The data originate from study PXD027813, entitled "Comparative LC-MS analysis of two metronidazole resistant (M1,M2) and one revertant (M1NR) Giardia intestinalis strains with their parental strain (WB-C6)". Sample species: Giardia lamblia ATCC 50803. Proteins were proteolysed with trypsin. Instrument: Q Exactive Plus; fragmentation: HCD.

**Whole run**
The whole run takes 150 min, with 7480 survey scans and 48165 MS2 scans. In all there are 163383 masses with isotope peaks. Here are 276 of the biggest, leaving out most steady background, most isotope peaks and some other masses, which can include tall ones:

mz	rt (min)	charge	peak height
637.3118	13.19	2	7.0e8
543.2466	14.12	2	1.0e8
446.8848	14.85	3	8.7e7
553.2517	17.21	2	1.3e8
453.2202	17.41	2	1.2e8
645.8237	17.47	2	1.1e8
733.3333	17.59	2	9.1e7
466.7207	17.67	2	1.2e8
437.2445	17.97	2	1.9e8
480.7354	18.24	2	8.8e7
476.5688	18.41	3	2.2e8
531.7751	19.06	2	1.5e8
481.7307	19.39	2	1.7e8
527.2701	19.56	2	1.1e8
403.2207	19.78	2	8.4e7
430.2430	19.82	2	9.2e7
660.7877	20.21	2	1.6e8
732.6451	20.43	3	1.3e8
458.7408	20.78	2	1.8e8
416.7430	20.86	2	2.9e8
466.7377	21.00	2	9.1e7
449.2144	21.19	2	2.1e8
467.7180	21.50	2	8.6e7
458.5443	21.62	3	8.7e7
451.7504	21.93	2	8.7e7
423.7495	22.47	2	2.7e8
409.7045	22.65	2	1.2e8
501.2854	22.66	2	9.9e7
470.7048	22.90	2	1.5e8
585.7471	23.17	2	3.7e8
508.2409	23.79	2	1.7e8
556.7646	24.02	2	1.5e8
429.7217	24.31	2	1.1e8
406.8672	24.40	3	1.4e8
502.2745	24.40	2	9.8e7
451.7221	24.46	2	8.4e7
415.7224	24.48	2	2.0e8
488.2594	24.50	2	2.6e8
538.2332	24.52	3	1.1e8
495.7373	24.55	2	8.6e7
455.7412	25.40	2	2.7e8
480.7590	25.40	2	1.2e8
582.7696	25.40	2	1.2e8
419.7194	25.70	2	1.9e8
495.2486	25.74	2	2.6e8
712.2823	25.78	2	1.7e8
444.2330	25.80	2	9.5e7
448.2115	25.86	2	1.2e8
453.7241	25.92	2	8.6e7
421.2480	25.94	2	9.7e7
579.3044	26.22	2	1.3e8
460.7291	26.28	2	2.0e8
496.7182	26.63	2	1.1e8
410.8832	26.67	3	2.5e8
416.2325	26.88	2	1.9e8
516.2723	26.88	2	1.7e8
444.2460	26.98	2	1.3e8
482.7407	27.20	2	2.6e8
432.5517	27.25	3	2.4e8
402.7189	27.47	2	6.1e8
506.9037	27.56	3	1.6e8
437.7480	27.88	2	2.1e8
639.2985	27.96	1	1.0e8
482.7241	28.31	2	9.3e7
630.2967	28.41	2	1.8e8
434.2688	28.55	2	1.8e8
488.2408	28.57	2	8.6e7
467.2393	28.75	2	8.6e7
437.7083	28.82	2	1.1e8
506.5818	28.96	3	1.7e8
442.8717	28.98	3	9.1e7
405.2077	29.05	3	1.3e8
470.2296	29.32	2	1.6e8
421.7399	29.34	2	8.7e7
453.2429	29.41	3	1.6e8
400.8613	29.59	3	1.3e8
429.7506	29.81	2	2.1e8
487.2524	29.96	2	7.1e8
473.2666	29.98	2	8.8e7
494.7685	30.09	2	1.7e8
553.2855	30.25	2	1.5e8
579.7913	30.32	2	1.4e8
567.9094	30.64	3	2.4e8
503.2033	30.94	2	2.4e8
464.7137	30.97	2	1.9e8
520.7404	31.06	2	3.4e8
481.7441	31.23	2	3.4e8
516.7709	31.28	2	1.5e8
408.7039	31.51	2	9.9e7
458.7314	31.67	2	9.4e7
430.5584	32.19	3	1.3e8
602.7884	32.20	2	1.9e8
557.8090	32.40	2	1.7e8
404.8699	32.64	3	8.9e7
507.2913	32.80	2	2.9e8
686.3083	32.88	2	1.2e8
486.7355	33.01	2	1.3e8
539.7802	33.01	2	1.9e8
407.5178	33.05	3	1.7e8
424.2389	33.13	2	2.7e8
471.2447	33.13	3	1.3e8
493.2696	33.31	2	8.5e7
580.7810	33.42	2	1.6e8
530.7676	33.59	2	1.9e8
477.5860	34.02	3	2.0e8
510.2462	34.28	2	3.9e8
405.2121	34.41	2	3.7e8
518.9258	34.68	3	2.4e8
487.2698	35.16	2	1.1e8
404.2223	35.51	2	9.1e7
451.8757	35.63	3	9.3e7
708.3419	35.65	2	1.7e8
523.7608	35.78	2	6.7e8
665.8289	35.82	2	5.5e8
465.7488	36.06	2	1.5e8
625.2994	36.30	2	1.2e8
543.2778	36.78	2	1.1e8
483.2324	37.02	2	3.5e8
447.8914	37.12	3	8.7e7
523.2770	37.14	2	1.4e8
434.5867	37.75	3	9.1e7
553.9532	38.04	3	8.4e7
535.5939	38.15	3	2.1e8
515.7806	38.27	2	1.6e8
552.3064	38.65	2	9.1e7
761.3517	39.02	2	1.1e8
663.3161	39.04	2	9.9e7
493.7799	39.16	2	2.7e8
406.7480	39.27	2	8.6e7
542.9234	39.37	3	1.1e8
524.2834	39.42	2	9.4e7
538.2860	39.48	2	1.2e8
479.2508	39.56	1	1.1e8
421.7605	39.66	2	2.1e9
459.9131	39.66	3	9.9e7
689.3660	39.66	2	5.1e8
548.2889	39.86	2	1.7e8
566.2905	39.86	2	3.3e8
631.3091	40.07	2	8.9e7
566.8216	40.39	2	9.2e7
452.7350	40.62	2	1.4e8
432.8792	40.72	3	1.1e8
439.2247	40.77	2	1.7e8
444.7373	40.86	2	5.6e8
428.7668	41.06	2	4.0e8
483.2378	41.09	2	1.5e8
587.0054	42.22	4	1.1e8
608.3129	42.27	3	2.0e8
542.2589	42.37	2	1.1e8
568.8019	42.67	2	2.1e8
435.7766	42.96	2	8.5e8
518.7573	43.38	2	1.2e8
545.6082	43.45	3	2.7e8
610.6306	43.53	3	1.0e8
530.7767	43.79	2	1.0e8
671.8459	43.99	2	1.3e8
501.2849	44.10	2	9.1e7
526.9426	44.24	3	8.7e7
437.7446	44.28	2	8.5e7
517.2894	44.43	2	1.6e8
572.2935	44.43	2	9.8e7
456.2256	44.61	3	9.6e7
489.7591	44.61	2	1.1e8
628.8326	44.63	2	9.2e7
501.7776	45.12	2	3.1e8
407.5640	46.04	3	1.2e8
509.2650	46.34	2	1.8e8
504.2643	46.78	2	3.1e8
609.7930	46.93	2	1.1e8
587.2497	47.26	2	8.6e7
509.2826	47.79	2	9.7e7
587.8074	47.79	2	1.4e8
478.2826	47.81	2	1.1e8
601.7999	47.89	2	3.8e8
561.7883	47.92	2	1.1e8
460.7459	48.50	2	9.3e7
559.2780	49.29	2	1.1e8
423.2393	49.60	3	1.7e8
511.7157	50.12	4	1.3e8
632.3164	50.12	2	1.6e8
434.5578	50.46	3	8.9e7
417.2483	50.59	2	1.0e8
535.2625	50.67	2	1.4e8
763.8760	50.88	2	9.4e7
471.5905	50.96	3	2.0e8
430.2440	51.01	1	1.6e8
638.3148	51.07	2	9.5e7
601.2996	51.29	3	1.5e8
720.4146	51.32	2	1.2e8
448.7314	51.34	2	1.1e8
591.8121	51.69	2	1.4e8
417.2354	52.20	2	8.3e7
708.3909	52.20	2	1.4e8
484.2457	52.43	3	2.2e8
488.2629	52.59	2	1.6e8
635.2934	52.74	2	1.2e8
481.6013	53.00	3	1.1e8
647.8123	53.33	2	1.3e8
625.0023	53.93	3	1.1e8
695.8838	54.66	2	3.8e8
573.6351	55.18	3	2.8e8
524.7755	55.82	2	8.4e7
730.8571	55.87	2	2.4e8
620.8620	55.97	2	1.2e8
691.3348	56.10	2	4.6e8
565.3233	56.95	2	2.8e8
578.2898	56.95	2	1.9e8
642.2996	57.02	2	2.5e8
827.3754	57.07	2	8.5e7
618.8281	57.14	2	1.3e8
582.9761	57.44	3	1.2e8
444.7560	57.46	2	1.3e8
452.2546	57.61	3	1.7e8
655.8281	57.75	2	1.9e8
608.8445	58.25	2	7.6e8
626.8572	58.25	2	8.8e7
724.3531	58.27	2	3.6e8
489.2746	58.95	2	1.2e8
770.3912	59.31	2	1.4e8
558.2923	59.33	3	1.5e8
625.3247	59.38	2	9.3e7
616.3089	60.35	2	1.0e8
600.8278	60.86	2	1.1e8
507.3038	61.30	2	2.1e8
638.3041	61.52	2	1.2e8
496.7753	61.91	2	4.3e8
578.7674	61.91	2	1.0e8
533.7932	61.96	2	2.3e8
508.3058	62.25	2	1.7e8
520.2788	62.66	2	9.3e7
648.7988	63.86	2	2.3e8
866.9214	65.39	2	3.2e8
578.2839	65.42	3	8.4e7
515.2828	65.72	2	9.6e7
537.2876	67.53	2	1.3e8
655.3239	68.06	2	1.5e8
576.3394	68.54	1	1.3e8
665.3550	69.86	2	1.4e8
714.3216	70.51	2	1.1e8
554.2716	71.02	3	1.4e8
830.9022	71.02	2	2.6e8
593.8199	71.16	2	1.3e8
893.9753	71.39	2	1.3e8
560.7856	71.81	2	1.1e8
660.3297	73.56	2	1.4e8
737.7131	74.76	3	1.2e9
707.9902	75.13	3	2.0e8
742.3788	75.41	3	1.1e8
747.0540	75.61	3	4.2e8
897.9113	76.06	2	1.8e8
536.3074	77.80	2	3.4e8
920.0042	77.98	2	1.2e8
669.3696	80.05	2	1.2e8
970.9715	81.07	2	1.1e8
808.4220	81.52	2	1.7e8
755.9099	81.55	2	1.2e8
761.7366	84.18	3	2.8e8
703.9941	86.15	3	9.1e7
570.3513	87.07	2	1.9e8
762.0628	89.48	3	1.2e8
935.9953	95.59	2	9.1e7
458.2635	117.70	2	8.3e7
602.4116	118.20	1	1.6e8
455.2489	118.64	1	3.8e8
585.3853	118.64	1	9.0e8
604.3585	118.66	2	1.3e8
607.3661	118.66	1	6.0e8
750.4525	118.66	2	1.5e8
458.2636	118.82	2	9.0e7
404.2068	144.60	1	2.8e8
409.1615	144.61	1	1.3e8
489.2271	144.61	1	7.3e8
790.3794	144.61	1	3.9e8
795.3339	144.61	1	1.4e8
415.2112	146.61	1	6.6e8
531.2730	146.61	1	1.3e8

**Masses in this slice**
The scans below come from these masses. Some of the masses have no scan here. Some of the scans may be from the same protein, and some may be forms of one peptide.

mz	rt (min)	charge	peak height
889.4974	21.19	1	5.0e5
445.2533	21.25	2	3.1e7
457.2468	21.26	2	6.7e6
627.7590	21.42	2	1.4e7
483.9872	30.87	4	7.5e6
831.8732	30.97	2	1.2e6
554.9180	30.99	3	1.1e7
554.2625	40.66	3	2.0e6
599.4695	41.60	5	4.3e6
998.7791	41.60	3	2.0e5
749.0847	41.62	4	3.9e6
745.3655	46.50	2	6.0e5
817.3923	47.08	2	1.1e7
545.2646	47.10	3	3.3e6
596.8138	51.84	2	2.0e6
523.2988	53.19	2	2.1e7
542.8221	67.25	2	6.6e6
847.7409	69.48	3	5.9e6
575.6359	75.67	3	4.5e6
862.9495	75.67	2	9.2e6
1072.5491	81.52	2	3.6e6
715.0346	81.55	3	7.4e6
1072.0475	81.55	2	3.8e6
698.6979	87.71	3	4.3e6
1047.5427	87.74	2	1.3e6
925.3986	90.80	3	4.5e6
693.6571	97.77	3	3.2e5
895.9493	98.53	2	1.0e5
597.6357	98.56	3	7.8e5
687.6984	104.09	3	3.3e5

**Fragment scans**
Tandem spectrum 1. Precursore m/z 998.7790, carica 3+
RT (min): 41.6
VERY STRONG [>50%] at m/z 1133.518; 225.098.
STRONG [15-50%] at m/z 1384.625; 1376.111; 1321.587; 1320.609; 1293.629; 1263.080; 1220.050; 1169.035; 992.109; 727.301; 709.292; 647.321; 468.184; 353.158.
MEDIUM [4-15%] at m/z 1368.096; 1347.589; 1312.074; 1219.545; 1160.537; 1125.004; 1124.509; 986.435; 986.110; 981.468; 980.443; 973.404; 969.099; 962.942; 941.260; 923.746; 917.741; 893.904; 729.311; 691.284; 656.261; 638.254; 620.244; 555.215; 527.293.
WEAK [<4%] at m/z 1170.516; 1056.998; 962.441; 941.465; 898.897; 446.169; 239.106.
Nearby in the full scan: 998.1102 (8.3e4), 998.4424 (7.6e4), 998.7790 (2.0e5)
Plausible peptides:
1. SHQDSTAPGSTHGSAYDGNEFYRPPTGR picked at isotope +2 (90%)
Source protein: Uncharacterized protein (GL50803_0010167, A8B3P4)
Ion assignments: {"225.098": "b2+", "353.158": "b3+", "468.184": "b4+", "527.293": "y5+", "555.215": "b5+", "638.254": "b6-H2O+", "647.321": "y11++", "656.261": "b6+", "709.292": "b7-H2O+", "727.301": "b7+", "893.904": "y16++", "962.441": "y17++", "962.942": "y17++ 13C", "969.099": "y27+++", "992.109": "precursor-H2O+++", "1124.509": "y21-H2O++", "1125.004": "y21-NH3++", "1133.518": "y21++", "1160.537": "y22-NH3++", "1169.035": "y22++", "1219.545": "y23++", "1220.050": "y23++ 13C", "1263.080": "y24++", "1293.629": "y11+", "1312.074": "y25-NH3++", "1376.111": "y26-NH3++", "1384.625": "y26++"}

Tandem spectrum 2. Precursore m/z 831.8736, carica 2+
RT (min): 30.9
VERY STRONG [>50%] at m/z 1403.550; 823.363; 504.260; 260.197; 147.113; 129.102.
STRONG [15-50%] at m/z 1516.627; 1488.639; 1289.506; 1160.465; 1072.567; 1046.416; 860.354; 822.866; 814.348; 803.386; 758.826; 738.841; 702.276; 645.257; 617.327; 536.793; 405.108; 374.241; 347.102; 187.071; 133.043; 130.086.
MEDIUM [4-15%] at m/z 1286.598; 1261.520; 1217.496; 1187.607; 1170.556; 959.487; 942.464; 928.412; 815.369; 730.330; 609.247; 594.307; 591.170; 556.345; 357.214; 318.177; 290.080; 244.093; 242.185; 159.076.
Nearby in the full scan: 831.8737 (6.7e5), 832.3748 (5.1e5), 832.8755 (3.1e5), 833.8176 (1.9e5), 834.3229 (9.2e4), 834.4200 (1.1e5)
Plausible peptides:
1. GEC[+57.0215]EDLRGENENLK (99%)
Source protein: Uncharacterized protein (GL50803_0010167, A8B3P4)
Ion assignments: {"129.102": "y1-H2O+", "130.086": "y1-NH3+", "133.043": "imm(C(cam))", "147.113": "y1+", "159.076": "a2+", "187.071": "b2+", "242.185": "y2-H2O+", "244.093": "internal-EN", "260.197": "y2+", "290.080": "internal-EC[+57.0215]", "347.102": "b3+", "357.214": "y3-NH3+", "374.241": "y3+", "405.108": "internal-C[+57.0215]ED", "536.793": "y9++", "591.170": "b5+", "594.307": "y10++", "617.327": "y5+", "645.257": "b11++", "702.276": "b12++", "730.330": "y12-NH3++", "738.841": "y12++", "758.826": "b13++", "803.386": "y7+", "822.866": "precursor-H2O++", "823.363": "precursor-NH3++", "860.354": "b7+", "942.464": "y8-NH3+", "959.487": "y8+", "1046.416": "b9+", "1072.567": "y9+", "1160.465": "b10+", "1170.556": "y10-NH3+", "1187.607": "y10+", "1261.520": "a11+", "1289.506": "b11+", "1403.550": "b12+", "1488.639": "a13+", "1516.627": "b13+"}

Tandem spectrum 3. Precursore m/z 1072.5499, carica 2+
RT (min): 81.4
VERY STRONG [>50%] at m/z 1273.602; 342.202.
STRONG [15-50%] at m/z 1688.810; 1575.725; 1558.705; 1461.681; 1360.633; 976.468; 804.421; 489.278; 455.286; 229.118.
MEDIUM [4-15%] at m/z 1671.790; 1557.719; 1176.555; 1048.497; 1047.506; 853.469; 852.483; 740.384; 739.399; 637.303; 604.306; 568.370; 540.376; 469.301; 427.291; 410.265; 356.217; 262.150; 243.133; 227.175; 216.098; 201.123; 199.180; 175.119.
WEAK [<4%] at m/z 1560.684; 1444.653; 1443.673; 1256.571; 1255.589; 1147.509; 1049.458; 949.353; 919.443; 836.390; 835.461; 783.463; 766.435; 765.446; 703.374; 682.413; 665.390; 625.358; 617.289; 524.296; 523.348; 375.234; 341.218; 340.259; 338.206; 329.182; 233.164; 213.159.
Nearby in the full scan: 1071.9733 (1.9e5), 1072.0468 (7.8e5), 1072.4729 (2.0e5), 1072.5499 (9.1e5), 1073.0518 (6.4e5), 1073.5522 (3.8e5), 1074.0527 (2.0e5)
Plausible peptides:
1. VELLLNTSPEAGDTVDNLSR picked at isotope +1 (99%)
Source protein: Uncharacterized protein (GL50803_0010167, A8B3P4)
Ion assignments: {"175.119": "y1+", "199.180": "internal-LL-CO", "201.123": "a2+", "216.098": "internal-NT", "227.175": "internal-LL", "229.118": "b2+", "243.133": "internal-EL", "262.150": "y2+", "329.182": "internal-LNT", "338.206": "internal-ELL-H2O", "340.259": "internal-LLL", "341.218": "internal-LLN", "342.202": "b3+", "356.217": "internal-ELL", "375.234": "y3+", "427.291": "a4+", "455.286": "b4+", "469.301": "internal-ELLL", "489.278": "y4+", "540.376": "a5+", "568.370": "b5+", "604.306": "y5+", "637.303": "y12++", "665.390": "b6-NH3+", "682.413": "b6+", "703.374": "y6+", "765.446": "b7-H2O+", "766.435": "b7-NH3+", "783.463": "b7+", "804.421": "y7+", "836.390": "y16-NH3++", "852.483": "b8-H2O+", "853.469": "b8-NH3+", "919.443": "y8+", "976.468": "y9+", "1047.506": "y10+", "1176.555": "y11+", "1255.589": "y12-H2O+", "1256.571": "y12-NH3+", "1273.602": "y12+", "1360.633": "y13+", "1443.673": "y14-H2O+", "1444.653": "y14-NH3+", "1461.681": "y14+", "1557.719": "y15-H2O+", "1558.705": "y15-NH3+", "1575.725": "y15+", "1671.790": "y16-NH3+", "1688.810": "y16+"}

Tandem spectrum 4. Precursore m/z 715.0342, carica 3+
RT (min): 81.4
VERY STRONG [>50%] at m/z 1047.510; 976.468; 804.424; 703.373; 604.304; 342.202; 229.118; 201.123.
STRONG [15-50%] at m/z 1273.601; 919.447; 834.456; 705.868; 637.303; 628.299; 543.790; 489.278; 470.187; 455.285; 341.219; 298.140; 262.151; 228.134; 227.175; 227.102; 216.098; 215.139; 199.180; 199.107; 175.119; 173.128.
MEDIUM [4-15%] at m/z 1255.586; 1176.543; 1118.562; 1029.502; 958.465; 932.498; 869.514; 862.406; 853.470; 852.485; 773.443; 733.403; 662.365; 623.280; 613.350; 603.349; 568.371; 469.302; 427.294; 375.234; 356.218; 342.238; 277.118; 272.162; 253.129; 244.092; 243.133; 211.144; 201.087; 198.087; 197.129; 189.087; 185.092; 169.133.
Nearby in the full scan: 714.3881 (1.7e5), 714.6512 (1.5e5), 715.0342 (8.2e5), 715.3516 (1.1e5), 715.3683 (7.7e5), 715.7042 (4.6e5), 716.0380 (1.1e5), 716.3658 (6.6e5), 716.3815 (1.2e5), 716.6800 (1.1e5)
Plausible peptides:
1. VELLLNTSPEAGDTVDNLSR (99%)
Source protein: Uncharacterized protein (GL50803_0010167, A8B3P4)
Ion assignments: {"175.119": "y1+", "185.092": "internal-SP", "189.087": "internal-TS", "198.087": "internal-NT-H2O", "199.107": "internal-PE-CO", "199.180": "internal-LL-CO", "201.087": "internal-EA", "201.123": "a2+", "215.139": "internal-EL-CO", "216.098": "internal-NT", "227.102": "internal-PE", "227.175": "internal-LL", "228.134": "internal-LN", "229.118": "b2+", "243.133": "internal-EL", "244.092": "internal-AGD", "262.151": "y2+", "298.140": "internal-PEA", "341.219": "internal-LLN", "342.202": "b3+", "356.218": "internal-ELL", "375.234": "y3+", "427.294": "a4+", "455.285": "b4+", "469.302": "internal-ELLL", "470.187": "internal-PEAGD", "489.278": "y4+", "568.371": "b5+", "604.304": "y5+", "628.299": "y12-H2O++", "637.303": "y12++", "703.373": "y6+", "804.424": "y7+", "852.485": "b8-H2O+", "853.470": "b8-NH3+", "919.447": "y8+", "958.465": "y9-H2O+", "976.468": "y9+", "1029.502": "y10-H2O+", "1047.510": "y10+", "1176.543": "y11+", "1255.586": "y12-H2O+", "1273.601": "y12+"}

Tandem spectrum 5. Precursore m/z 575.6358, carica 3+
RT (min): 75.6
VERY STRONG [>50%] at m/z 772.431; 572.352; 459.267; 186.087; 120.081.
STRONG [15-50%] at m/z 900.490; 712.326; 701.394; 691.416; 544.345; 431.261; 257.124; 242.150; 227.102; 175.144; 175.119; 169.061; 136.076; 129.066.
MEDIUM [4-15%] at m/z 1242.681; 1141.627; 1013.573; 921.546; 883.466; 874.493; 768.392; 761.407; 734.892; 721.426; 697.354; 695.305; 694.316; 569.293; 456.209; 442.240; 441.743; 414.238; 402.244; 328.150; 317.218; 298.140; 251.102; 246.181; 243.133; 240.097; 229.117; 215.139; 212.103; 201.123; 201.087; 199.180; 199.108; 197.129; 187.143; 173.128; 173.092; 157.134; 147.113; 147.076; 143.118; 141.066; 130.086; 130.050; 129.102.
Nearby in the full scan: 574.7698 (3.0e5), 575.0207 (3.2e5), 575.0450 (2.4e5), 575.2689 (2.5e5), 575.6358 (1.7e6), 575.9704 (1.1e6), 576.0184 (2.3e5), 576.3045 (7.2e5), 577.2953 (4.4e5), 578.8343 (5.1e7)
Plausible peptides:
1. GQAPETGALQAELGNLR (99%)
Source protein: Uncharacterized protein (GL50803_0010167, A8B3P4)
Ion assignments: {"129.066": "internal-GA", "169.061": "b2-NH3+", "173.092": "internal-AE-CO", "175.119": "y1+", "186.087": "b2+", "199.108": "internal-PE-CO", "201.087": "internal-AE", "215.139": "internal-EL-CO", "227.102": "internal-PE", "240.097": "b3-NH3+", "242.150": "internal-LQ", "243.133": "internal-EL", "257.124": "b3+", "298.140": "internal-APE", "328.150": "internal-PET", "402.244": "y3+", "441.743": "y8-H2O++", "442.240": "y4-NH3+", "456.209": "internal-PETGA", "459.267": "y4+", "569.293": "internal-PETGAL", "572.352": "y5+", "694.316": "b8-H2O+", "695.305": "b8-NH3+", "701.394": "y6+", "712.326": "b8+", "734.892": "y14++", "761.407": "y15-H2O++", "772.431": "y7+", "883.466": "y8-NH3+", "900.490": "y8+", "1013.573": "y9+", "1141.627": "y11+", "1242.681": "y12+"}

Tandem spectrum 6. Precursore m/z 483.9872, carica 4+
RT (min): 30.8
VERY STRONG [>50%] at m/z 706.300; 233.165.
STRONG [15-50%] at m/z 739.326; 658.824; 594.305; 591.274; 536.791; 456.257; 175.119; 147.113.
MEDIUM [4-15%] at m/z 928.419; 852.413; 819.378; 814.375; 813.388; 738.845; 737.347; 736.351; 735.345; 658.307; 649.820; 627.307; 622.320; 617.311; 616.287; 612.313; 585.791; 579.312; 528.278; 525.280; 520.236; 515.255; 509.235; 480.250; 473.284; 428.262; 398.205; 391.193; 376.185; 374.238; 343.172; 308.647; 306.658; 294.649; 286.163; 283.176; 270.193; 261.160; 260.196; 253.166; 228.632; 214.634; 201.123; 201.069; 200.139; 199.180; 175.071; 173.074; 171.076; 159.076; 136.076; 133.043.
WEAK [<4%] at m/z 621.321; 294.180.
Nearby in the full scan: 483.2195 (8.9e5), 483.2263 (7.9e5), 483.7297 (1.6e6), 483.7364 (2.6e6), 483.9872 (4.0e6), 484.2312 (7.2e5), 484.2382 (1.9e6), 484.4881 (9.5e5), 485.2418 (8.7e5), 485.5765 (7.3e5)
Plausible peptides:
1. LRGEC[+57.0215]EDLRGENENLK picked at isotope +1 (99%)
Source protein: Uncharacterized protein (GL50803_0010167, A8B3P4)
Ion assignments: {"133.043": "imm(C(cam))", "147.113": "y1+", "228.632": "b4++", "253.166": "b2-NH3+", "260.196": "y2+", "270.193": "b2+", "308.647": "b5++", "343.172": "internal-RGE", "374.238": "y3+", "428.262": "a4+", "456.257": "b4+", "480.250": "y8++", "520.236": "b13+++", "528.278": "y9-NH3++", "536.791": "y9++", "585.791": "y10-NH3++", "594.305": "y10++", "616.287": "b5+", "649.820": "y11-H2O++", "658.307": "b11++", "658.824": "y11++", "738.845": "y12++"}

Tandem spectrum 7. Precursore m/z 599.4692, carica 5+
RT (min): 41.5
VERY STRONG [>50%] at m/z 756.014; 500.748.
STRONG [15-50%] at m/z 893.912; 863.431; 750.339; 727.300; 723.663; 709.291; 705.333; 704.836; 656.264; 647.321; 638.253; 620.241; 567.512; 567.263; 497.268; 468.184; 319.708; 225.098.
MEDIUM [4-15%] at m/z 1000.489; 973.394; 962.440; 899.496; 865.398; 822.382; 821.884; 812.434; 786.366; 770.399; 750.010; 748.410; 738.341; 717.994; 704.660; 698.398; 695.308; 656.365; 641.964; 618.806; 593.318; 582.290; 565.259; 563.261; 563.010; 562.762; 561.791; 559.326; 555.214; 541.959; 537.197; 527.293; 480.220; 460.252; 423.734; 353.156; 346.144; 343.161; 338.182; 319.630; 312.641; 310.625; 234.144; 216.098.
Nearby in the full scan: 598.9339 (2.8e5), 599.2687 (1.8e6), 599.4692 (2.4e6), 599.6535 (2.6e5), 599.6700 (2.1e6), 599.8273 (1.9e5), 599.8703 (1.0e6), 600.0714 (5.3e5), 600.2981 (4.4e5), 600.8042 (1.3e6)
Plausible peptides:
1. SHQDSTAPGSTHGSAYDGNEFYRPPTGR picked at isotope +1 (99%)
Source protein: Uncharacterized protein (GL50803_0010167, A8B3P4)
Ion assignments: {"216.098": "internal-GSA", "225.098": "b2+", "319.630": "b6-H2O++", "343.161": "internal-PGST", "353.156": "b3+", "423.734": "y7++", "468.184": "b4+", "480.220": "internal-PGSTH", "497.268": "y8++", "527.293": "y5+", "555.214": "b5+", "561.791": "y9++", "618.806": "y10++", "638.253": "b6-H2O+", "641.964": "y17+++", "647.321": "y11++", "656.264": "b6+", "704.660": "y19+++", "704.836": "y12++", "705.333": "y12++ 13C", "709.291": "b7-H2O+", "723.663": "y20+++", "727.300": "b7+", "756.014": "y21+++", "786.366": "y13++", "821.884": "y14++", "822.382": "y14++ 13C", "865.398": "y15++", "893.912": "y16++", "962.440": "y17++"}

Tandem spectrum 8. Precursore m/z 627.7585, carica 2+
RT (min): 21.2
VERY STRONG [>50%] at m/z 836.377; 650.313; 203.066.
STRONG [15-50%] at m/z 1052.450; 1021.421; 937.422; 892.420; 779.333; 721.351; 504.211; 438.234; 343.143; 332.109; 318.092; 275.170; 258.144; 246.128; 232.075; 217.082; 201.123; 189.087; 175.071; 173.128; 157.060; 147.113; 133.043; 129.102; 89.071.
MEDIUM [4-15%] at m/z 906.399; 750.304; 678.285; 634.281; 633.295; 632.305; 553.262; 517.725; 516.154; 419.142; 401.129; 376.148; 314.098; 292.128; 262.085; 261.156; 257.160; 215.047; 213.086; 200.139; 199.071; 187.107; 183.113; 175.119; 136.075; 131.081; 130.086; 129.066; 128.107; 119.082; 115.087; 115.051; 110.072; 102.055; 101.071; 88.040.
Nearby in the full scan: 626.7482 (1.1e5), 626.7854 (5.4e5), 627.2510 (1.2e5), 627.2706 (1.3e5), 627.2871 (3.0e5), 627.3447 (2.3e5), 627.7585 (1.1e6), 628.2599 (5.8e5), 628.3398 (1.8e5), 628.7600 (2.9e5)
Plausible peptides:
1. SDDTDAPDYQK (99%)
Source protein: Uncharacterized protein (GL50803_0010167, A8B3P4)
Ion assignments: {"88.040": "imm(D)", "101.071": "imm(Q)", "129.102": "y1-H2O+", "130.086": "y1-NH3+", "136.075": "imm(Y)", "147.113": "y1+", "175.071": "a2+", "189.087": "internal-DT-CO", "199.071": "internal-DT-H2O", "203.066": "b2+", "213.086": "internal-PD", "217.082": "internal-DT", "257.160": "y2-H2O+", "258.144": "y2-NH3+", "275.170": "y2+", "292.128": "internal-YQ", "314.098": "internal-DDT-H2O", "318.092": "b3+", "332.109": "internal-DDT", "376.148": "internal-PDY", "401.129": "b4-H2O+", "419.142": "b4+", "438.234": "y3+", "504.211": "internal-PDYQ", "516.154": "b5-H2O+", "517.725": "y9-H2O++", "553.262": "y4+", "632.305": "y5-H2O+", "650.313": "y5+", "721.351": "y6+", "836.377": "y7+", "937.422": "y8+", "1052.450": "y9+"}

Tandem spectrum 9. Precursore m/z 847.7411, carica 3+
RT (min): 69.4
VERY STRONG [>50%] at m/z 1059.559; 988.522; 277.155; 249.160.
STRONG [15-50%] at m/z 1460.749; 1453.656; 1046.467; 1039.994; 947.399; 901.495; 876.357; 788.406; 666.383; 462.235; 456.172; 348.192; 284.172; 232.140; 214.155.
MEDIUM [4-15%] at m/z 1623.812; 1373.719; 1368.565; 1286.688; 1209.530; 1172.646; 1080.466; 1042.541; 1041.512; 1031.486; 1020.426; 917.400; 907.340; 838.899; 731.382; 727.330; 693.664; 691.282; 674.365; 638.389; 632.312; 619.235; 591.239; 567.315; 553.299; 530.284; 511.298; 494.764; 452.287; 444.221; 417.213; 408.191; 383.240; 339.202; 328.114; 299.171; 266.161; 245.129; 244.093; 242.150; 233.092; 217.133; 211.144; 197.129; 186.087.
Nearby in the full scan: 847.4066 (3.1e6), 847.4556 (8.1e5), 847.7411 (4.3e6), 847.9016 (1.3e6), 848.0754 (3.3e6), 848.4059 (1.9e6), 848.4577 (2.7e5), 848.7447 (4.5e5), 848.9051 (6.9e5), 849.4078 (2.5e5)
Plausible peptides:
1. YLANPDDQYSSNIASLNYQVHK picked at isotope +1 (99%)
Source protein: Uncharacterized protein (GL50803_0010167, A8B3P4)
Ion assignments: {"186.087": "internal-AN", "244.093": "internal-DQ", "249.160": "a2+", "266.161": "y2-H2O+", "277.155": "b2+", "284.172": "y2+", "299.171": "internal-LAN", "328.114": "internal-PDD", "348.192": "b3+", "383.240": "y3+", "444.221": "b4-H2O+", "456.172": "internal-PDDQ", "462.235": "b4+", "494.764": "y8++", "511.298": "y4+", "530.284": "y9++", "619.235": "internal-PDDQY", "674.365": "y5+", "788.406": "y6+", "901.495": "y7+", "917.400": "b8+", "988.522": "y8+", "1031.486": "y18-NH3++", "1039.994": "y18++", "1042.541": "y9-NH3+", "1059.559": "y9+", "1080.466": "b9+", "1172.646": "y10+", "1286.688": "y11+", "1368.565": "b12+", "1373.719": "y12+", "1460.749": "y13+", "1623.812": "y14+"}

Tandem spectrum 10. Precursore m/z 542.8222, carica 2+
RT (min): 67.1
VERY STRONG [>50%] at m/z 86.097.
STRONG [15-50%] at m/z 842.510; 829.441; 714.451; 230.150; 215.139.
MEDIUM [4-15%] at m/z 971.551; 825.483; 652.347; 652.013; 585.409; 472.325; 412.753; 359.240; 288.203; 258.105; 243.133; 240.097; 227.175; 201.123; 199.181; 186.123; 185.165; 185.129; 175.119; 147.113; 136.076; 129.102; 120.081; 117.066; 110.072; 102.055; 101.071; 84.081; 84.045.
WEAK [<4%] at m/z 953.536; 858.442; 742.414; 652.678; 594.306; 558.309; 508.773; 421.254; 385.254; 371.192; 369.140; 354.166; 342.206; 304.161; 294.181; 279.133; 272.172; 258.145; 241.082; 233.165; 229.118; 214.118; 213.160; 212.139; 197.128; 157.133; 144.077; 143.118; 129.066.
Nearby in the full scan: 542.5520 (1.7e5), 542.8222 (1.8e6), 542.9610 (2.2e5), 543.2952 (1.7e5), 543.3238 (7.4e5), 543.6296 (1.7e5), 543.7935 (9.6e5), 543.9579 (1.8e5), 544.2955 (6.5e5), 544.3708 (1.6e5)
Plausible peptides:
1. LEQELLALR (99%)
Source protein: Uncharacterized protein (GL50803_0010167, A8B3P4)
Ion assignments: {"84.045": "imm(E-H2O)", "86.097": "imm(L/I)", "101.071": "imm(Q)", "102.055": "imm(E)", "157.133": "internal-LA-CO", "175.119": "y1+", "185.129": "internal-LA", "199.181": "internal-LL-CO", "215.139": "a2+", "227.175": "internal-LL", "243.133": "b2+", "288.203": "y2+", "354.166": "b3-NH3+", "359.240": "y3+", "371.192": "b3+", "412.753": "y7-H2O++", "472.325": "y4+", "585.409": "y5+", "714.451": "y6+", "825.483": "y7-NH3+", "842.510": "y7+", "953.536": "y8-H2O+", "971.551": "y8+"}

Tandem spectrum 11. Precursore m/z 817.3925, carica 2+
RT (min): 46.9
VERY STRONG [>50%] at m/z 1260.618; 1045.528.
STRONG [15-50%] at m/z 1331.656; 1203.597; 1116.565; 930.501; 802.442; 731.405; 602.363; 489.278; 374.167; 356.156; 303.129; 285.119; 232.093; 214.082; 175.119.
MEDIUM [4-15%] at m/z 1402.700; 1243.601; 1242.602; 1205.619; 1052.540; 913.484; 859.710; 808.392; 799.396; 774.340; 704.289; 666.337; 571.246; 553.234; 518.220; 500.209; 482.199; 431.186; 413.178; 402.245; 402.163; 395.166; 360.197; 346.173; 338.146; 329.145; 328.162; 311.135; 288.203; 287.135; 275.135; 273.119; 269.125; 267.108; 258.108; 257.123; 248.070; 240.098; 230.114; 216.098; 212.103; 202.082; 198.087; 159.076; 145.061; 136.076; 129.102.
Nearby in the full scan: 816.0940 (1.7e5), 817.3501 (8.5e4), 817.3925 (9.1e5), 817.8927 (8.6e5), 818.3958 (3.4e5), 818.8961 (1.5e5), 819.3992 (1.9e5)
Plausible peptides:
1. SGSAAGSADQAELSNLR (99%)
Source protein: Uncharacterized protein (GL50803_0010167, A8B3P4)
Ion assignments: {"145.061": "b2+", "159.076": "internal-SA", "175.119": "y1+", "198.087": "internal-GSA-H2O", "202.082": "internal-SN", "212.103": "internal-SAA-H2O", "214.082": "b3-H2O+", "216.098": "internal-GSA", "230.114": "internal-SAA", "232.093": "b3+", "275.135": "a4+", "285.119": "b4-H2O+", "287.135": "internal-GSAA", "288.203": "y2+", "303.129": "b4+", "311.135": "internal-QAE-H2O", "329.145": "internal-QAE", "346.173": "a5+", "356.156": "b5-H2O+", "374.167": "b5+", "402.163": "internal-SADQ", "402.245": "y3+", "413.178": "b6-H2O+", "431.186": "b6+", "489.278": "y4+", "500.209": "b7-H2O+", "518.220": "b7+", "571.246": "b8-H2O+", "602.363": "y5+", "666.337": "y13++", "704.289": "b9+", "731.405": "y6+", "802.442": "y7+", "808.392": "precursor-H2O++", "930.501": "y8+", "1045.528": "y9+", "1116.565": "y10+", "1203.597": "y11+", "1242.602": "y12-H2O+", "1243.601": "y12-NH3+", "1260.618": "y12+", "1331.656": "y13+", "1402.700": "y14+"}

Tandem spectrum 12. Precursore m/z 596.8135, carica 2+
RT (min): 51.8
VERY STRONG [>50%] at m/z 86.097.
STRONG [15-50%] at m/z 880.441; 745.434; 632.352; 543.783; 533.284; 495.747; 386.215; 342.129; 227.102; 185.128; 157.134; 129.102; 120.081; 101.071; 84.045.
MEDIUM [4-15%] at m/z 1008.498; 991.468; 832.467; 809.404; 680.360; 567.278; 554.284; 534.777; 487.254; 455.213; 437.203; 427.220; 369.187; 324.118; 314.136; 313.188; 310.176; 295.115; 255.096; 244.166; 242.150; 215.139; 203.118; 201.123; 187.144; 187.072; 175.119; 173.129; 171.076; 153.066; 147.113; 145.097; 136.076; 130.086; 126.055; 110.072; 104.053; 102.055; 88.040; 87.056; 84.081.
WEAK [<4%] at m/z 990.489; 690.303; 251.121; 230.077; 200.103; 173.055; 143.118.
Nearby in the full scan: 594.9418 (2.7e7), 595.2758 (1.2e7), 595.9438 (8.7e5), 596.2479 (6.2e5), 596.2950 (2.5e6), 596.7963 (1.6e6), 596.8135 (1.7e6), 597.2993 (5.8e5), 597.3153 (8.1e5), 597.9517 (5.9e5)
Plausible peptides:
1. ALQAEIEQYK (99%)
Source protein: Uncharacterized protein (GL50803_0010167, A8B3P4)
Ion assignments: {"84.045": "imm(E-H2O)", "84.081": "imm(K-NH3)", "86.097": "imm(L/I)", "101.071": "imm(Q)", "102.055": "imm(E)", "129.102": "y1-H2O+", "130.086": "y1-NH3+", "136.076": "imm(Y)", "147.113": "y1+", "157.134": "a2+", "185.128": "b2+", "310.176": "y2+", "313.188": "b3+", "495.747": "y8-H2O++", "567.278": "y4+", "680.360": "y5+", "809.404": "y6+", "880.441": "y7+", "990.489": "y8-H2O+", "991.468": "y8-NH3+", "1008.498": "y8+"}

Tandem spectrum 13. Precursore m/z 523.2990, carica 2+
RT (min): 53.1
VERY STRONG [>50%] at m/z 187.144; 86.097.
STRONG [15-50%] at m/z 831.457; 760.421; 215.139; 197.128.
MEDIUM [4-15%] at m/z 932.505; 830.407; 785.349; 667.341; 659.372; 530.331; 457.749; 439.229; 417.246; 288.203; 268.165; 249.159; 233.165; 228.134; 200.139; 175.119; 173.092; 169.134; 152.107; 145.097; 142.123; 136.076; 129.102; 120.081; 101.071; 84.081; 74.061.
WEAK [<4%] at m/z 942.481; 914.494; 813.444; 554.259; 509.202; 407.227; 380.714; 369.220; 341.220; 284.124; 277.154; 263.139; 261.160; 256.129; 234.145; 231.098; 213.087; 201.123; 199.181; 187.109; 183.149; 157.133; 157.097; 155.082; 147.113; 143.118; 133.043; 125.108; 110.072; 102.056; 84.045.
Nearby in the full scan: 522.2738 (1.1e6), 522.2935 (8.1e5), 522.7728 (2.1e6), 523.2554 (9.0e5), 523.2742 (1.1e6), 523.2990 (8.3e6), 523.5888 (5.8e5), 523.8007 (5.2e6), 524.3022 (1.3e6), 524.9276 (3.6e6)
Plausible peptides:
1. LTATEIELR (99%)
Source protein: Uncharacterized protein (GL50803_0010167, A8B3P4)
Ion assignments: {"74.061": "imm(T)", "84.045": "imm(E-H2O)", "86.097": "imm(L/I)", "102.056": "imm(E)", "145.097": "internal-TA-CO", "155.082": "internal-TA-H2O", "173.092": "internal-TA", "175.119": "y1+", "187.144": "a2+", "197.128": "b2-H2O+", "213.087": "internal-TE-H2O", "215.139": "b2+", "231.098": "internal-TE", "268.165": "b3-H2O+", "288.203": "y2+", "380.714": "y6++", "407.227": "y7-H2O++", "417.246": "y3+", "457.749": "y8-H2O++", "530.331": "y4+", "659.372": "y5+", "760.421": "y6+", "813.444": "y7-H2O+", "831.457": "y7+", "914.494": "y8-H2O+", "932.505": "y8+"}

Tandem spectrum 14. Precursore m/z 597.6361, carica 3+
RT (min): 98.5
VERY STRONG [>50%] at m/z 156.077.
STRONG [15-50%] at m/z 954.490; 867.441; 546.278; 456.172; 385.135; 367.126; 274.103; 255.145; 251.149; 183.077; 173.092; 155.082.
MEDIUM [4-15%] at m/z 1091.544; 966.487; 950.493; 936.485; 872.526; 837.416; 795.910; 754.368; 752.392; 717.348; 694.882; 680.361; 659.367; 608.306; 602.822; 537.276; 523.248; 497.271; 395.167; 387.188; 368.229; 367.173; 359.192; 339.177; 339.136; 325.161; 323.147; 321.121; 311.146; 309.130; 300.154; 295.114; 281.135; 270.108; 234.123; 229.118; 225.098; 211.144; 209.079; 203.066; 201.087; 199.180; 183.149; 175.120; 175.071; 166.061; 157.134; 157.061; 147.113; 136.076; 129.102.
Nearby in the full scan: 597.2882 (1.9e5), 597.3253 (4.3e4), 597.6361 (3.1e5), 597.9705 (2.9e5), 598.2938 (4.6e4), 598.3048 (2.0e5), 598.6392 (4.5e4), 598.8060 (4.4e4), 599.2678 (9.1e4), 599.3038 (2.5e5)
Plausible peptides:
1. EASDAIIHSLEQELVH (99%)
Source protein: Uncharacterized protein (GL50803_0010167, A8B3P4)
Ion assignments: {"156.077": "y1+", "173.092": "a2+", "175.071": "internal-SD-CO", "183.077": "b2-H2O+", "201.087": "b2+", "203.066": "internal-SD", "225.098": "internal-HS", "251.149": "internal-IH", "255.145": "y2+", "270.108": "b3-H2O+", "274.103": "internal-ASD", "300.154": "internal-DAI", "368.229": "y3+", "385.135": "b4-H2O+", "387.188": "internal-SDAI", "456.172": "b5-H2O+", "497.271": "y4+", "537.276": "y9-H2O++", "546.278": "y9++", "602.822": "y10++", "608.306": "y5-NH3+", "659.367": "y11++", "694.882": "y12++", "752.392": "y13++", "754.368": "y6+", "795.910": "y14++", "837.416": "b8+", "936.485": "y8-H2O+", "954.490": "y8+", "1091.544": "y9+"}

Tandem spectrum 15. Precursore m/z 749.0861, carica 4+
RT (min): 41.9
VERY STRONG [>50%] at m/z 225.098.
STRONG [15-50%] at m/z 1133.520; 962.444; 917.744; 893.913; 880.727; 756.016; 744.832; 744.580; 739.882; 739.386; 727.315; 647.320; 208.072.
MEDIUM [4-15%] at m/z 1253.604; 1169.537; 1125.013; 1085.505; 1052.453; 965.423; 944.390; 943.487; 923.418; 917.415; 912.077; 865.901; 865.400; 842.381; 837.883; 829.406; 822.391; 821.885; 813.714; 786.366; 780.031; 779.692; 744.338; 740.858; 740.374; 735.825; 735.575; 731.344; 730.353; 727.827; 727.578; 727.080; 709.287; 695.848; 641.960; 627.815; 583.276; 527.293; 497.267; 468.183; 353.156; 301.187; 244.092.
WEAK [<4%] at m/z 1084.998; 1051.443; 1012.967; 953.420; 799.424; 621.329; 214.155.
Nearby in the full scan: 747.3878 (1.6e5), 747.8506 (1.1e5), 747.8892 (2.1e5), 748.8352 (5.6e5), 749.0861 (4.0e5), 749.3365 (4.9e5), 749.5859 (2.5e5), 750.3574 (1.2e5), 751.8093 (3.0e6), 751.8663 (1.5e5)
Plausible peptides:
1. SHQDSTAPGSTHGSAYDGNEFYRPPTGR picked at isotope +1 (99%)
Source protein: Uncharacterized protein (GL50803_0010167, A8B3P4)
Ion assignments: {"225.098": "b2+", "244.092": "internal-QD", "353.156": "b3+", "468.183": "b4+", "497.267": "y8++", "527.293": "y5+", "641.960": "y17+++", "647.320": "y11++", "709.287": "b7-H2O+", "727.080": "y27++++", "744.338": "precursor-H2O++++", "744.580": "precursor-NH3++++", "744.832": "precursor-NH3++++ 13C", "756.016": "y21+++", "779.692": "y22+++", "780.031": "y22+++ 13C", "786.366": "y13++", "821.885": "y14++", "822.391": "y14++ 13C", "842.381": "y24+++", "865.400": "y15++", "865.901": "y15++ 13C", "880.727": "y25+++", "893.913": "y16++", "923.418": "y26+++", "962.444": "y17++", "1012.967": "y18++", "1051.443": "b11-H2O+", "1052.453": "b11-H2O+ 13C", "1084.998": "y20++", "1085.505": "y20++ 13C", "1125.013": "y21-NH3++", "1133.520": "y21++"}

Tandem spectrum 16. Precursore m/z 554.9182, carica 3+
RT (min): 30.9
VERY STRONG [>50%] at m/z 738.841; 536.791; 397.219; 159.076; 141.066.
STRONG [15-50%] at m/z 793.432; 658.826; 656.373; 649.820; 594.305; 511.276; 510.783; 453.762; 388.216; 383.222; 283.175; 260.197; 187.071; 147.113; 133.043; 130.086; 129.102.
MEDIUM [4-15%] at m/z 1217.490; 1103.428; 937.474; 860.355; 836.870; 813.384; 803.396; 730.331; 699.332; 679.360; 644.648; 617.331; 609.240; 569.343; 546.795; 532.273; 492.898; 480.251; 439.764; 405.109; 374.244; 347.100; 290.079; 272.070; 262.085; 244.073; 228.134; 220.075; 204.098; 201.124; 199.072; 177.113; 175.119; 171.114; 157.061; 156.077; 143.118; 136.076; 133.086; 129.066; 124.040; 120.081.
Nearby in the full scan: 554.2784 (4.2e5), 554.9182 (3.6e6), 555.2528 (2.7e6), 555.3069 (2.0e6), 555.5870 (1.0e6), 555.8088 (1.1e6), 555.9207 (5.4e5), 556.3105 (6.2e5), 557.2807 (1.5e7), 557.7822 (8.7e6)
The same neutral mass as scan 2, at another charge and at about the same time. Shared peaks include that scan's y1+, y2+, y3+, y5+, y7+, y9++, y10++ and y12++.
Plausible peptides:
1. GEC[+57.0215]EDLRGENENLK (99%)
Source protein: Uncharacterized protein (GL50803_0010167, A8B3P4)
Ion assignments: {"129.102": "y1-H2O+", "130.086": "y1-NH3+", "133.043": "imm(C(cam))", "147.113": "y1+", "159.076": "a2+", "187.071": "b2+", "228.134": "internal-NL", "260.197": "y2+", "262.085": "internal-EC[+57.0215]-CO", "272.070": "internal-EC[+57.0215]-H2O", "290.079": "internal-EC[+57.0215]", "347.100": "b3+", "374.244": "y3+", "405.109": "internal-C[+57.0215]ED", "480.251": "y8++", "492.898": "y12+++", "536.791": "y9++", "594.305": "y10++", "617.331": "y5+", "649.820": "y11-H2O++", "658.826": "y11++", "730.331": "y12-NH3++", "738.841": "y12++", "803.396": "y7+", "860.355": "b7+"}

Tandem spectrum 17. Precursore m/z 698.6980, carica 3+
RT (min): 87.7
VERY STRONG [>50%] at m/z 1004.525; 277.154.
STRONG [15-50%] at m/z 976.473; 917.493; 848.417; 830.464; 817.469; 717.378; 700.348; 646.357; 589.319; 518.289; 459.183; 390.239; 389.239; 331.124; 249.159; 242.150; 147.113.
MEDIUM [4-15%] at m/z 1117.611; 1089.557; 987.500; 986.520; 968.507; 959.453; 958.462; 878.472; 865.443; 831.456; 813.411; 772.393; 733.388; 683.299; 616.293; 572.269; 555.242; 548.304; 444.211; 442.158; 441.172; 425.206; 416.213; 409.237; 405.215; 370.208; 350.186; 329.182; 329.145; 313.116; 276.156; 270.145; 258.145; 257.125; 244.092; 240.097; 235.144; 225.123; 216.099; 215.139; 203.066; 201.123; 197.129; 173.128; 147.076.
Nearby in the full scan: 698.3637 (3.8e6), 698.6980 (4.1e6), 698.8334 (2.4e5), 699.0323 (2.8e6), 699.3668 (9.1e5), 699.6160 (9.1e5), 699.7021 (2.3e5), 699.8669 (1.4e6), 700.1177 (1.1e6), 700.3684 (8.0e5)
Plausible peptides:
1. LYLQQSDQISSLQAELEK picked at isotope +1 (99%)
Source protein: Uncharacterized protein (GL50803_0010167, A8B3P4)
Ion assignments: {"147.113": "y1+", "173.128": "internal-IS-CO", "201.123": "internal-IS", "203.066": "internal-SD", "216.099": "internal-QS", "242.150": "internal-LQ", "244.092": "internal-DQ", "249.159": "a2+", "257.125": "internal-QQ", "258.145": "y2-H2O+", "276.156": "y2+", "277.154": "b2+", "313.116": "internal-QSD-H2O", "329.145": "internal-QAE", "329.182": "internal-QIS", "331.124": "internal-QSD", "350.186": "y6-H2O++", "370.208": "internal-LQQ", "389.239": "y3+", "390.239": "b3+", "405.215": "internal-YLQ", "416.213": "internal-QISS", "444.211": "internal-SDQI", "459.183": "internal-QQSD", "589.319": "y5+", "646.357": "b5+", "700.348": "y6-NH3+", "717.378": "y6+", "733.388": "b6+", "830.464": "y7+", "848.417": "b7+", "917.493": "y8+", "958.462": "b8-H2O+", "959.453": "b8-NH3+", "976.473": "b8+", "986.520": "y9-H2O+", "987.500": "y9-NH3+", "1004.525": "y9+", "1089.557": "b9+", "1117.611": "y10+"}

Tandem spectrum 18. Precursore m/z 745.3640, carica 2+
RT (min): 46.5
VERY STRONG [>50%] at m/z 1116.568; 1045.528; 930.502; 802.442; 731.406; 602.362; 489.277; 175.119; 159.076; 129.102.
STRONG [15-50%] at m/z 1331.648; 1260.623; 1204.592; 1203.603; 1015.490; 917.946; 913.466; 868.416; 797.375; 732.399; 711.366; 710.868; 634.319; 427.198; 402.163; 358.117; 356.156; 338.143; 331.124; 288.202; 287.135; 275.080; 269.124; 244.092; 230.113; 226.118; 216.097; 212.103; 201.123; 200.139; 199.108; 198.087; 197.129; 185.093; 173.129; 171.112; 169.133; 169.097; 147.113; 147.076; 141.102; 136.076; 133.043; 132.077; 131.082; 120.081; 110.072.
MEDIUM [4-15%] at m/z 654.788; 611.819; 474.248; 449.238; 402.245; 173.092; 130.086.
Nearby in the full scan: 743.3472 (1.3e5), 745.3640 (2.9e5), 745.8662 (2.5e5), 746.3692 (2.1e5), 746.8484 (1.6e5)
Relative to scan 11, the neutral mass is about 144.06 Da lighter. The peaks in common include that scan's y6+, y7+, y8+, y9+, y10+, y11+, y12+ and y13+. Moved by the same mass: that scan's b4+ to 159.076 (b2+ here), b5+ to 230.113 (b3+ here), b6+ to 287.135 (b4+ here).
Plausible peptides:
1. SAAGSADQAELSNLR (99%)
Source protein: Uncharacterized protein (GL50803_0010167, A8B3P4)
Ion assignments: {"131.082": "a2+", "159.076": "b2+", "173.129": "internal-LS-CO", "175.119": "y1+", "198.087": "internal-AGS-H2O", "201.123": "internal-LS", "212.103": "b3-H2O+", "216.097": "internal-AGS", "230.113": "b3+", "244.092": "internal-DQ", "269.124": "b4-H2O+", "287.135": "b4+", "288.202": "y2+", "331.124": "internal-GSAD", "356.156": "b5-H2O+", "402.163": "internal-SADQ", "402.245": "y3+", "427.198": "b6-H2O+", "489.277": "y4+", "602.362": "y5+", "731.406": "y6+", "802.442": "y7+", "913.466": "y8-NH3+", "930.502": "y8+", "1045.528": "y9+", "1116.568": "y10+", "1203.603": "y11+", "1260.623": "y12+", "1331.648": "y13+"}

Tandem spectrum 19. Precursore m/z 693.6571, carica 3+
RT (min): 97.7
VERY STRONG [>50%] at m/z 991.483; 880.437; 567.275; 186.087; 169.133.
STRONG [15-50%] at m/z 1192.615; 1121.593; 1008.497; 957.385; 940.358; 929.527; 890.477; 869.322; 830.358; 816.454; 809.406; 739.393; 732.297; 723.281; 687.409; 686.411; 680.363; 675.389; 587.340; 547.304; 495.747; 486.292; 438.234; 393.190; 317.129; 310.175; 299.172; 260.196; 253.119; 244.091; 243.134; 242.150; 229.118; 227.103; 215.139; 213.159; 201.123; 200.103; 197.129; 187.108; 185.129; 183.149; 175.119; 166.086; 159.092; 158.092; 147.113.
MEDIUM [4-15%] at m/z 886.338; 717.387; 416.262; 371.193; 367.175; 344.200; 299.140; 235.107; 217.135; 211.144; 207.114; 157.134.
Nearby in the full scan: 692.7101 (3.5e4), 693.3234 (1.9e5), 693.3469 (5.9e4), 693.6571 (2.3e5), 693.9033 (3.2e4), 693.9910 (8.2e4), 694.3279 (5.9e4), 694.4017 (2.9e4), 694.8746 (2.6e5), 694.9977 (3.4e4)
Plausible peptides:
1. NAMGADYYALQAEIEQYK picked at isotope +1 (99%)
Source protein: Uncharacterized protein (GL50803_0010167, A8B3P4)
Ion assignments: {"147.113": "y1+", "157.134": "internal-AL-CO", "158.092": "a2+", "185.129": "internal-AL", "186.087": "b2+", "200.103": "internal-QA", "207.114": "internal-YA-CO", "215.139": "internal-EI-CO", "235.107": "internal-YA", "242.150": "internal-LQ", "243.134": "internal-EI", "244.091": "internal-GAD", "310.175": "y2+", "317.129": "b3+", "371.193": "internal-IEQ", "438.234": "y3+", "495.747": "y8-H2O++", "567.275": "y4+", "680.363": "y5+", "723.281": "b7+", "809.406": "y6+", "869.322": "b8-NH3+", "880.437": "y7+", "886.338": "b8+", "940.358": "b9-NH3+", "957.385": "b9+", "991.483": "y8-NH3+", "1008.497": "y8+", "1121.593": "y9+", "1192.615": "y10+"}

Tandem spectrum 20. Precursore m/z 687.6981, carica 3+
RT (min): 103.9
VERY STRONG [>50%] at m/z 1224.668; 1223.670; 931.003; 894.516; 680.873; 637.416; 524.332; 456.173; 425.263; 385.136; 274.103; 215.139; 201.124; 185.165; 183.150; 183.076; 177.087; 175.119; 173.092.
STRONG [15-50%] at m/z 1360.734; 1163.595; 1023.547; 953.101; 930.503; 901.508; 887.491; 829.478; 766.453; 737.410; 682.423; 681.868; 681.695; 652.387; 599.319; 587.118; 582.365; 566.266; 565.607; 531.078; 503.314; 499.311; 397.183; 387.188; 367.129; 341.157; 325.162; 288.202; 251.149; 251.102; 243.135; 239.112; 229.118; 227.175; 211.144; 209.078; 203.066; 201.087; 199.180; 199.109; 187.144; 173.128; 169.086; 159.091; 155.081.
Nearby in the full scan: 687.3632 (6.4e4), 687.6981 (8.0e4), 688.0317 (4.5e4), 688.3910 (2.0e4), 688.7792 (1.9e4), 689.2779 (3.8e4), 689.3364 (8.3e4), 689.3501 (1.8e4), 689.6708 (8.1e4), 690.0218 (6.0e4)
Plausible peptides:
1. EASDAIIHSLEQELVHLR picked at isotope +1 (99%)
Source protein: Uncharacterized protein (GL50803_0010167, A8B3P4)
Ion assignments: {"173.092": "a2+", "173.128": "internal-SL-CO", "175.119": "y1+", "183.076": "b2-H2O+", "199.180": "internal-II-CO", "201.087": "b2+", "201.124": "internal-SL", "203.066": "internal-SD", "215.139": "internal-LE-CO", "227.175": "internal-II", "243.135": "internal-LE", "251.149": "internal-IH", "274.103": "internal-ASD", "288.202": "y2+", "385.136": "b4-H2O+", "387.188": "internal-SDAI", "425.263": "y3+", "456.173": "b5-H2O+", "524.332": "y4+", "637.416": "y5+", "680.873": "y11++", "681.695": "precursor-NH3+++", "737.410": "y12++", "766.453": "y6+", "829.478": "y14++", "894.516": "y7+", "930.503": "y16++", "931.003": "y16++ 13C", "1023.547": "y8+", "1223.670": "y10+", "1224.668": "y10+ 13C", "1360.734": "y11+"}

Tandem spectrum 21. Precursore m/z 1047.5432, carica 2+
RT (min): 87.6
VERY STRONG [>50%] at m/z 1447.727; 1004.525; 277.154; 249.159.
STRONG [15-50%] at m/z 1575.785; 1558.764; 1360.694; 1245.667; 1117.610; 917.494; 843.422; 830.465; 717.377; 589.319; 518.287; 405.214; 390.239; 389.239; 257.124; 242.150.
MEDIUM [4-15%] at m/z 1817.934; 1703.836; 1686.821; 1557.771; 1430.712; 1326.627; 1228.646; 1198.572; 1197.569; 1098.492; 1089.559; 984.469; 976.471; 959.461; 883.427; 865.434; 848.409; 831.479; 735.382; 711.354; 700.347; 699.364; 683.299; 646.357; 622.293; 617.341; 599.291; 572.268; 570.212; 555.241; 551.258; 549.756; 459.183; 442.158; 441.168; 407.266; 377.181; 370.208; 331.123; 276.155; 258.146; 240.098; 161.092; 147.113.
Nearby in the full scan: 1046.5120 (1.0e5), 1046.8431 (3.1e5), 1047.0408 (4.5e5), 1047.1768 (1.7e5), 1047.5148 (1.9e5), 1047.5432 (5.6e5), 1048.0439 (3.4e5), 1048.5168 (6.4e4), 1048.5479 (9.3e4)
Plausible peptides:
1. LYLQQSDQISSLQAELEK picked at isotope +1 (99%)
Source protein: Uncharacterized protein (GL50803_0010167, A8B3P4)
Ion assignments: {"147.113": "y1+", "242.150": "internal-LQ", "249.159": "a2+", "257.124": "internal-QQ", "258.146": "y2-H2O+", "276.155": "y2+", "277.154": "b2+", "331.123": "internal-QSD", "370.208": "internal-LQQ", "389.239": "y3+", "390.239": "b3+", "405.214": "internal-YLQ", "459.183": "internal-QQSD", "518.287": "y4+", "589.319": "y5+", "646.357": "b5+", "699.364": "y6-H2O+", "700.347": "y6-NH3+", "717.377": "y6+", "830.465": "y7+", "843.422": "y15-H2O++", "848.409": "b7+", "917.494": "y8+", "976.471": "b8+", "1004.525": "y9+", "1089.559": "b9+", "1117.610": "y10+", "1228.646": "y11-NH3+", "1245.667": "y11+", "1360.694": "y12+", "1430.712": "y13-NH3+", "1447.727": "y13+", "1558.764": "b14-NH3+", "1686.821": "b15-H2O+", "1703.836": "y15+", "1817.934": "b16+"}

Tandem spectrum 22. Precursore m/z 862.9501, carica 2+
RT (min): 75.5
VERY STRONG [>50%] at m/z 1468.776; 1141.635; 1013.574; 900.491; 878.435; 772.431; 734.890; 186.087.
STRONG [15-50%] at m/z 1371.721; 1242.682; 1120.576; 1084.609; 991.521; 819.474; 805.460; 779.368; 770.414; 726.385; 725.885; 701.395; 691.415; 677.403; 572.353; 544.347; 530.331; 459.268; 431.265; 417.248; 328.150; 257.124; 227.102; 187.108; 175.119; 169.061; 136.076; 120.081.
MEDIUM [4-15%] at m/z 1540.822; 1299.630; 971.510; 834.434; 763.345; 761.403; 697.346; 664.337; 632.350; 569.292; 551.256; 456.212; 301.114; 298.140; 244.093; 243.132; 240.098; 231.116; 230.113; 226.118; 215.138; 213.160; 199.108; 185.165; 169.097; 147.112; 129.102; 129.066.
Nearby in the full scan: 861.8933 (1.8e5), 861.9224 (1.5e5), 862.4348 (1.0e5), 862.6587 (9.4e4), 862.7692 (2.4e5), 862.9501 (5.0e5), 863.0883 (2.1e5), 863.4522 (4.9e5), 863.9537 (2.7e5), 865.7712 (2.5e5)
The same neutral mass as scan 5, at another charge and at about the same time. The peaks in common include scan 5's y5+, y6+, y7+, y8+, y9+, y11+, y12+ and y14++.
Plausible peptides:
1. GQAPETGALQAELGNLR (99%)
Source protein: Uncharacterized protein (GL50803_0010167, A8B3P4)
Ion assignments: {"129.066": "internal-GA", "169.061": "b2-NH3+", "169.097": "internal-AP", "175.119": "y1+", "186.087": "b2+", "199.108": "internal-PE-CO", "215.138": "internal-EL-CO", "227.102": "internal-PE", "230.113": "internal-TGA", "240.098": "b3-NH3+", "243.132": "internal-EL", "257.124": "b3+", "298.140": "internal-APE", "328.150": "internal-PET", "456.212": "internal-PETGA", "459.268": "y4+", "569.292": "internal-PETGAL", "572.353": "y5+", "701.395": "y6+", "725.885": "y14-H2O++", "726.385": "y14-NH3++", "734.890": "y14++", "761.403": "y15-H2O++", "770.414": "y15++", "772.431": "y7+", "834.434": "y16++", "900.491": "y8+", "1013.574": "y9+", "1084.609": "y10+", "1141.635": "y11+", "1242.682": "y12+", "1371.721": "y13+", "1468.776": "y14+"}

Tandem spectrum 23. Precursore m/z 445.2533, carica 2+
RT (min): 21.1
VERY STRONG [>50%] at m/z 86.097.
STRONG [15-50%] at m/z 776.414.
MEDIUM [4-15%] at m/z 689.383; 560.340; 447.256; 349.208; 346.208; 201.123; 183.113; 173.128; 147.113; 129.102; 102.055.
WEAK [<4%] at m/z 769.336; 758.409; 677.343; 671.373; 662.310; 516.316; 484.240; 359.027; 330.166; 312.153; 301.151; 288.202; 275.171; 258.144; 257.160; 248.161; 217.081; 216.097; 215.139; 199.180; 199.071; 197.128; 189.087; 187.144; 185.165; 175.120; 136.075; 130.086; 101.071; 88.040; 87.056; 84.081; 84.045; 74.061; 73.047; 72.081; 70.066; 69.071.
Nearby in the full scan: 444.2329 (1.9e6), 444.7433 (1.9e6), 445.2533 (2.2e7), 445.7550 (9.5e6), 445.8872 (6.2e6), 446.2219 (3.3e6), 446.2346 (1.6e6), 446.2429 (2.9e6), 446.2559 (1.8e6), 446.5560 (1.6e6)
Plausible peptides:
1. ISELTAQK (99%)
Source protein: Uncharacterized protein (GL50803_0010167, A8B3P4)
Ion assignments: {"74.061": "imm(T)", "84.045": "imm(E-H2O)", "84.081": "imm(K-NH3)", "86.097": "imm(L/I)", "101.071": "imm(Q)", "102.055": "imm(E)", "129.102": "y1-H2O+", "130.086": "y1-NH3+", "147.113": "y1+", "173.128": "a2+", "183.113": "b2-H2O+", "187.144": "internal-LT-CO", "189.087": "internal-SE-CO", "197.128": "internal-LT-H2O", "199.071": "internal-SE-H2O", "201.123": "b2+", "215.139": "internal-LT", "217.081": "internal-SE", "257.160": "y2-H2O+", "258.144": "y2-NH3+", "275.171": "y2+", "301.151": "internal-TAQ", "312.153": "b3-H2O+", "330.166": "b3+", "346.208": "y3+", "447.256": "y4+", "560.340": "y5+", "671.373": "y6-H2O+", "689.383": "y6+", "758.409": "y7-H2O+", "776.414": "y7+"}

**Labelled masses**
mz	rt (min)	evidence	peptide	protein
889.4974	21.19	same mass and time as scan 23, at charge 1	ISELTAQK	Uncharacterized protein (A8B3P4)
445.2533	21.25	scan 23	ISELTAQK	Uncharacterized protein (A8B3P4)
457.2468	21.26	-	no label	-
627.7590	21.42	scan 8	SDDTDAPDYQK	Uncharacterized protein (A8B3P4)
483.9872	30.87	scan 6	LRGEC[+57.0215]EDLRGENENLK picked at isotope +1	Uncharacterized protein (A8B3P4)
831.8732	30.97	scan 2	GEC[+57.0215]EDLRGENENLK	Uncharacterized protein (A8B3P4)
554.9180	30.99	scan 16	GEC[+57.0215]EDLRGENENLK	Uncharacterized protein (A8B3P4)
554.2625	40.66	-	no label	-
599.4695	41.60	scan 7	SHQDSTAPGSTHGSAYDGNEFYRPPTGR picked at isotope +1	Uncharacterized protein (A8B3P4)
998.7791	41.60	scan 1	SHQDSTAPGSTHGSAYDGNEFYRPPTGR picked at isotope +2	Uncharacterized protein (A8B3P4)
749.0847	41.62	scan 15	SHQDSTAPGSTHGSAYDGNEFYRPPTGR picked at isotope +1	Uncharacterized protein (A8B3P4)
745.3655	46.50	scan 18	SAAGSADQAELSNLR	Uncharacterized protein (A8B3P4)
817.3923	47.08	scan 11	SGSAAGSADQAELSNLR	Uncharacterized protein (A8B3P4)
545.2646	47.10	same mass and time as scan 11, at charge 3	SGSAAGSADQAELSNLR	Uncharacterized protein (A8B3P4)
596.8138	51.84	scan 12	ALQAEIEQYK	Uncharacterized protein (A8B3P4)
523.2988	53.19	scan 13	LTATEIELR	Uncharacterized protein (A8B3P4)
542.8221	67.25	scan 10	LEQELLALR	Uncharacterized protein (A8B3P4)
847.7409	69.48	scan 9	YLANPDDQYSSNIASLNYQVHK picked at isotope +1	Uncharacterized protein (A8B3P4)
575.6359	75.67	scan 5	GQAPETGALQAELGNLR	Uncharacterized protein (A8B3P4)
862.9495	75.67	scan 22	GQAPETGALQAELGNLR	Uncharacterized protein (A8B3P4)
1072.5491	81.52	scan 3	VELLLNTSPEAGDTVDNLSR picked at isotope +1	Uncharacterized protein (A8B3P4)
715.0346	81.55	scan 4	VELLLNTSPEAGDTVDNLSR	Uncharacterized protein (A8B3P4)
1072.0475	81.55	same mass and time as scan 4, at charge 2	VELLLNTSPEAGDTVDNLSR	Uncharacterized protein (A8B3P4)
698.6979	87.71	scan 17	LYLQQSDQISSLQAELEK picked at isotope +1	Uncharacterized protein (A8B3P4)
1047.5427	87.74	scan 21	LYLQQSDQISSLQAELEK picked at isotope +1	Uncharacterized protein (A8B3P4)
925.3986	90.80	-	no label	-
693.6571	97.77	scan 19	NAMGADYYALQAEIEQYK picked at isotope +1	Uncharacterized protein (A8B3P4)
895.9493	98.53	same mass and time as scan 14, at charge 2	EASDAIIHSLEQELVH	Uncharacterized protein (A8B3P4)
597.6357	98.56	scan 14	EASDAIIHSLEQELVH	Uncharacterized protein (A8B3P4)
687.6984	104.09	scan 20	EASDAIIHSLEQELVHLR picked at isotope +1	Uncharacterized protein (A8B3P4)

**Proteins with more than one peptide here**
- Scans 1, 2, 3, 4, 5, 6, 7, 8, 9, 10, 11, 12, 13, 14, 15, 16, 17, 18, 19, 20, 21, 22 and 23: 17 peptides of Uncharacterized protein (GL50803_0010167, A8B3P4). These scans cover residues 158-173, 188-215, 219-247, 250-271, 283-325, 328-336, 350-367, 389-405, 411-419 and 448-467 of its 1190 residues.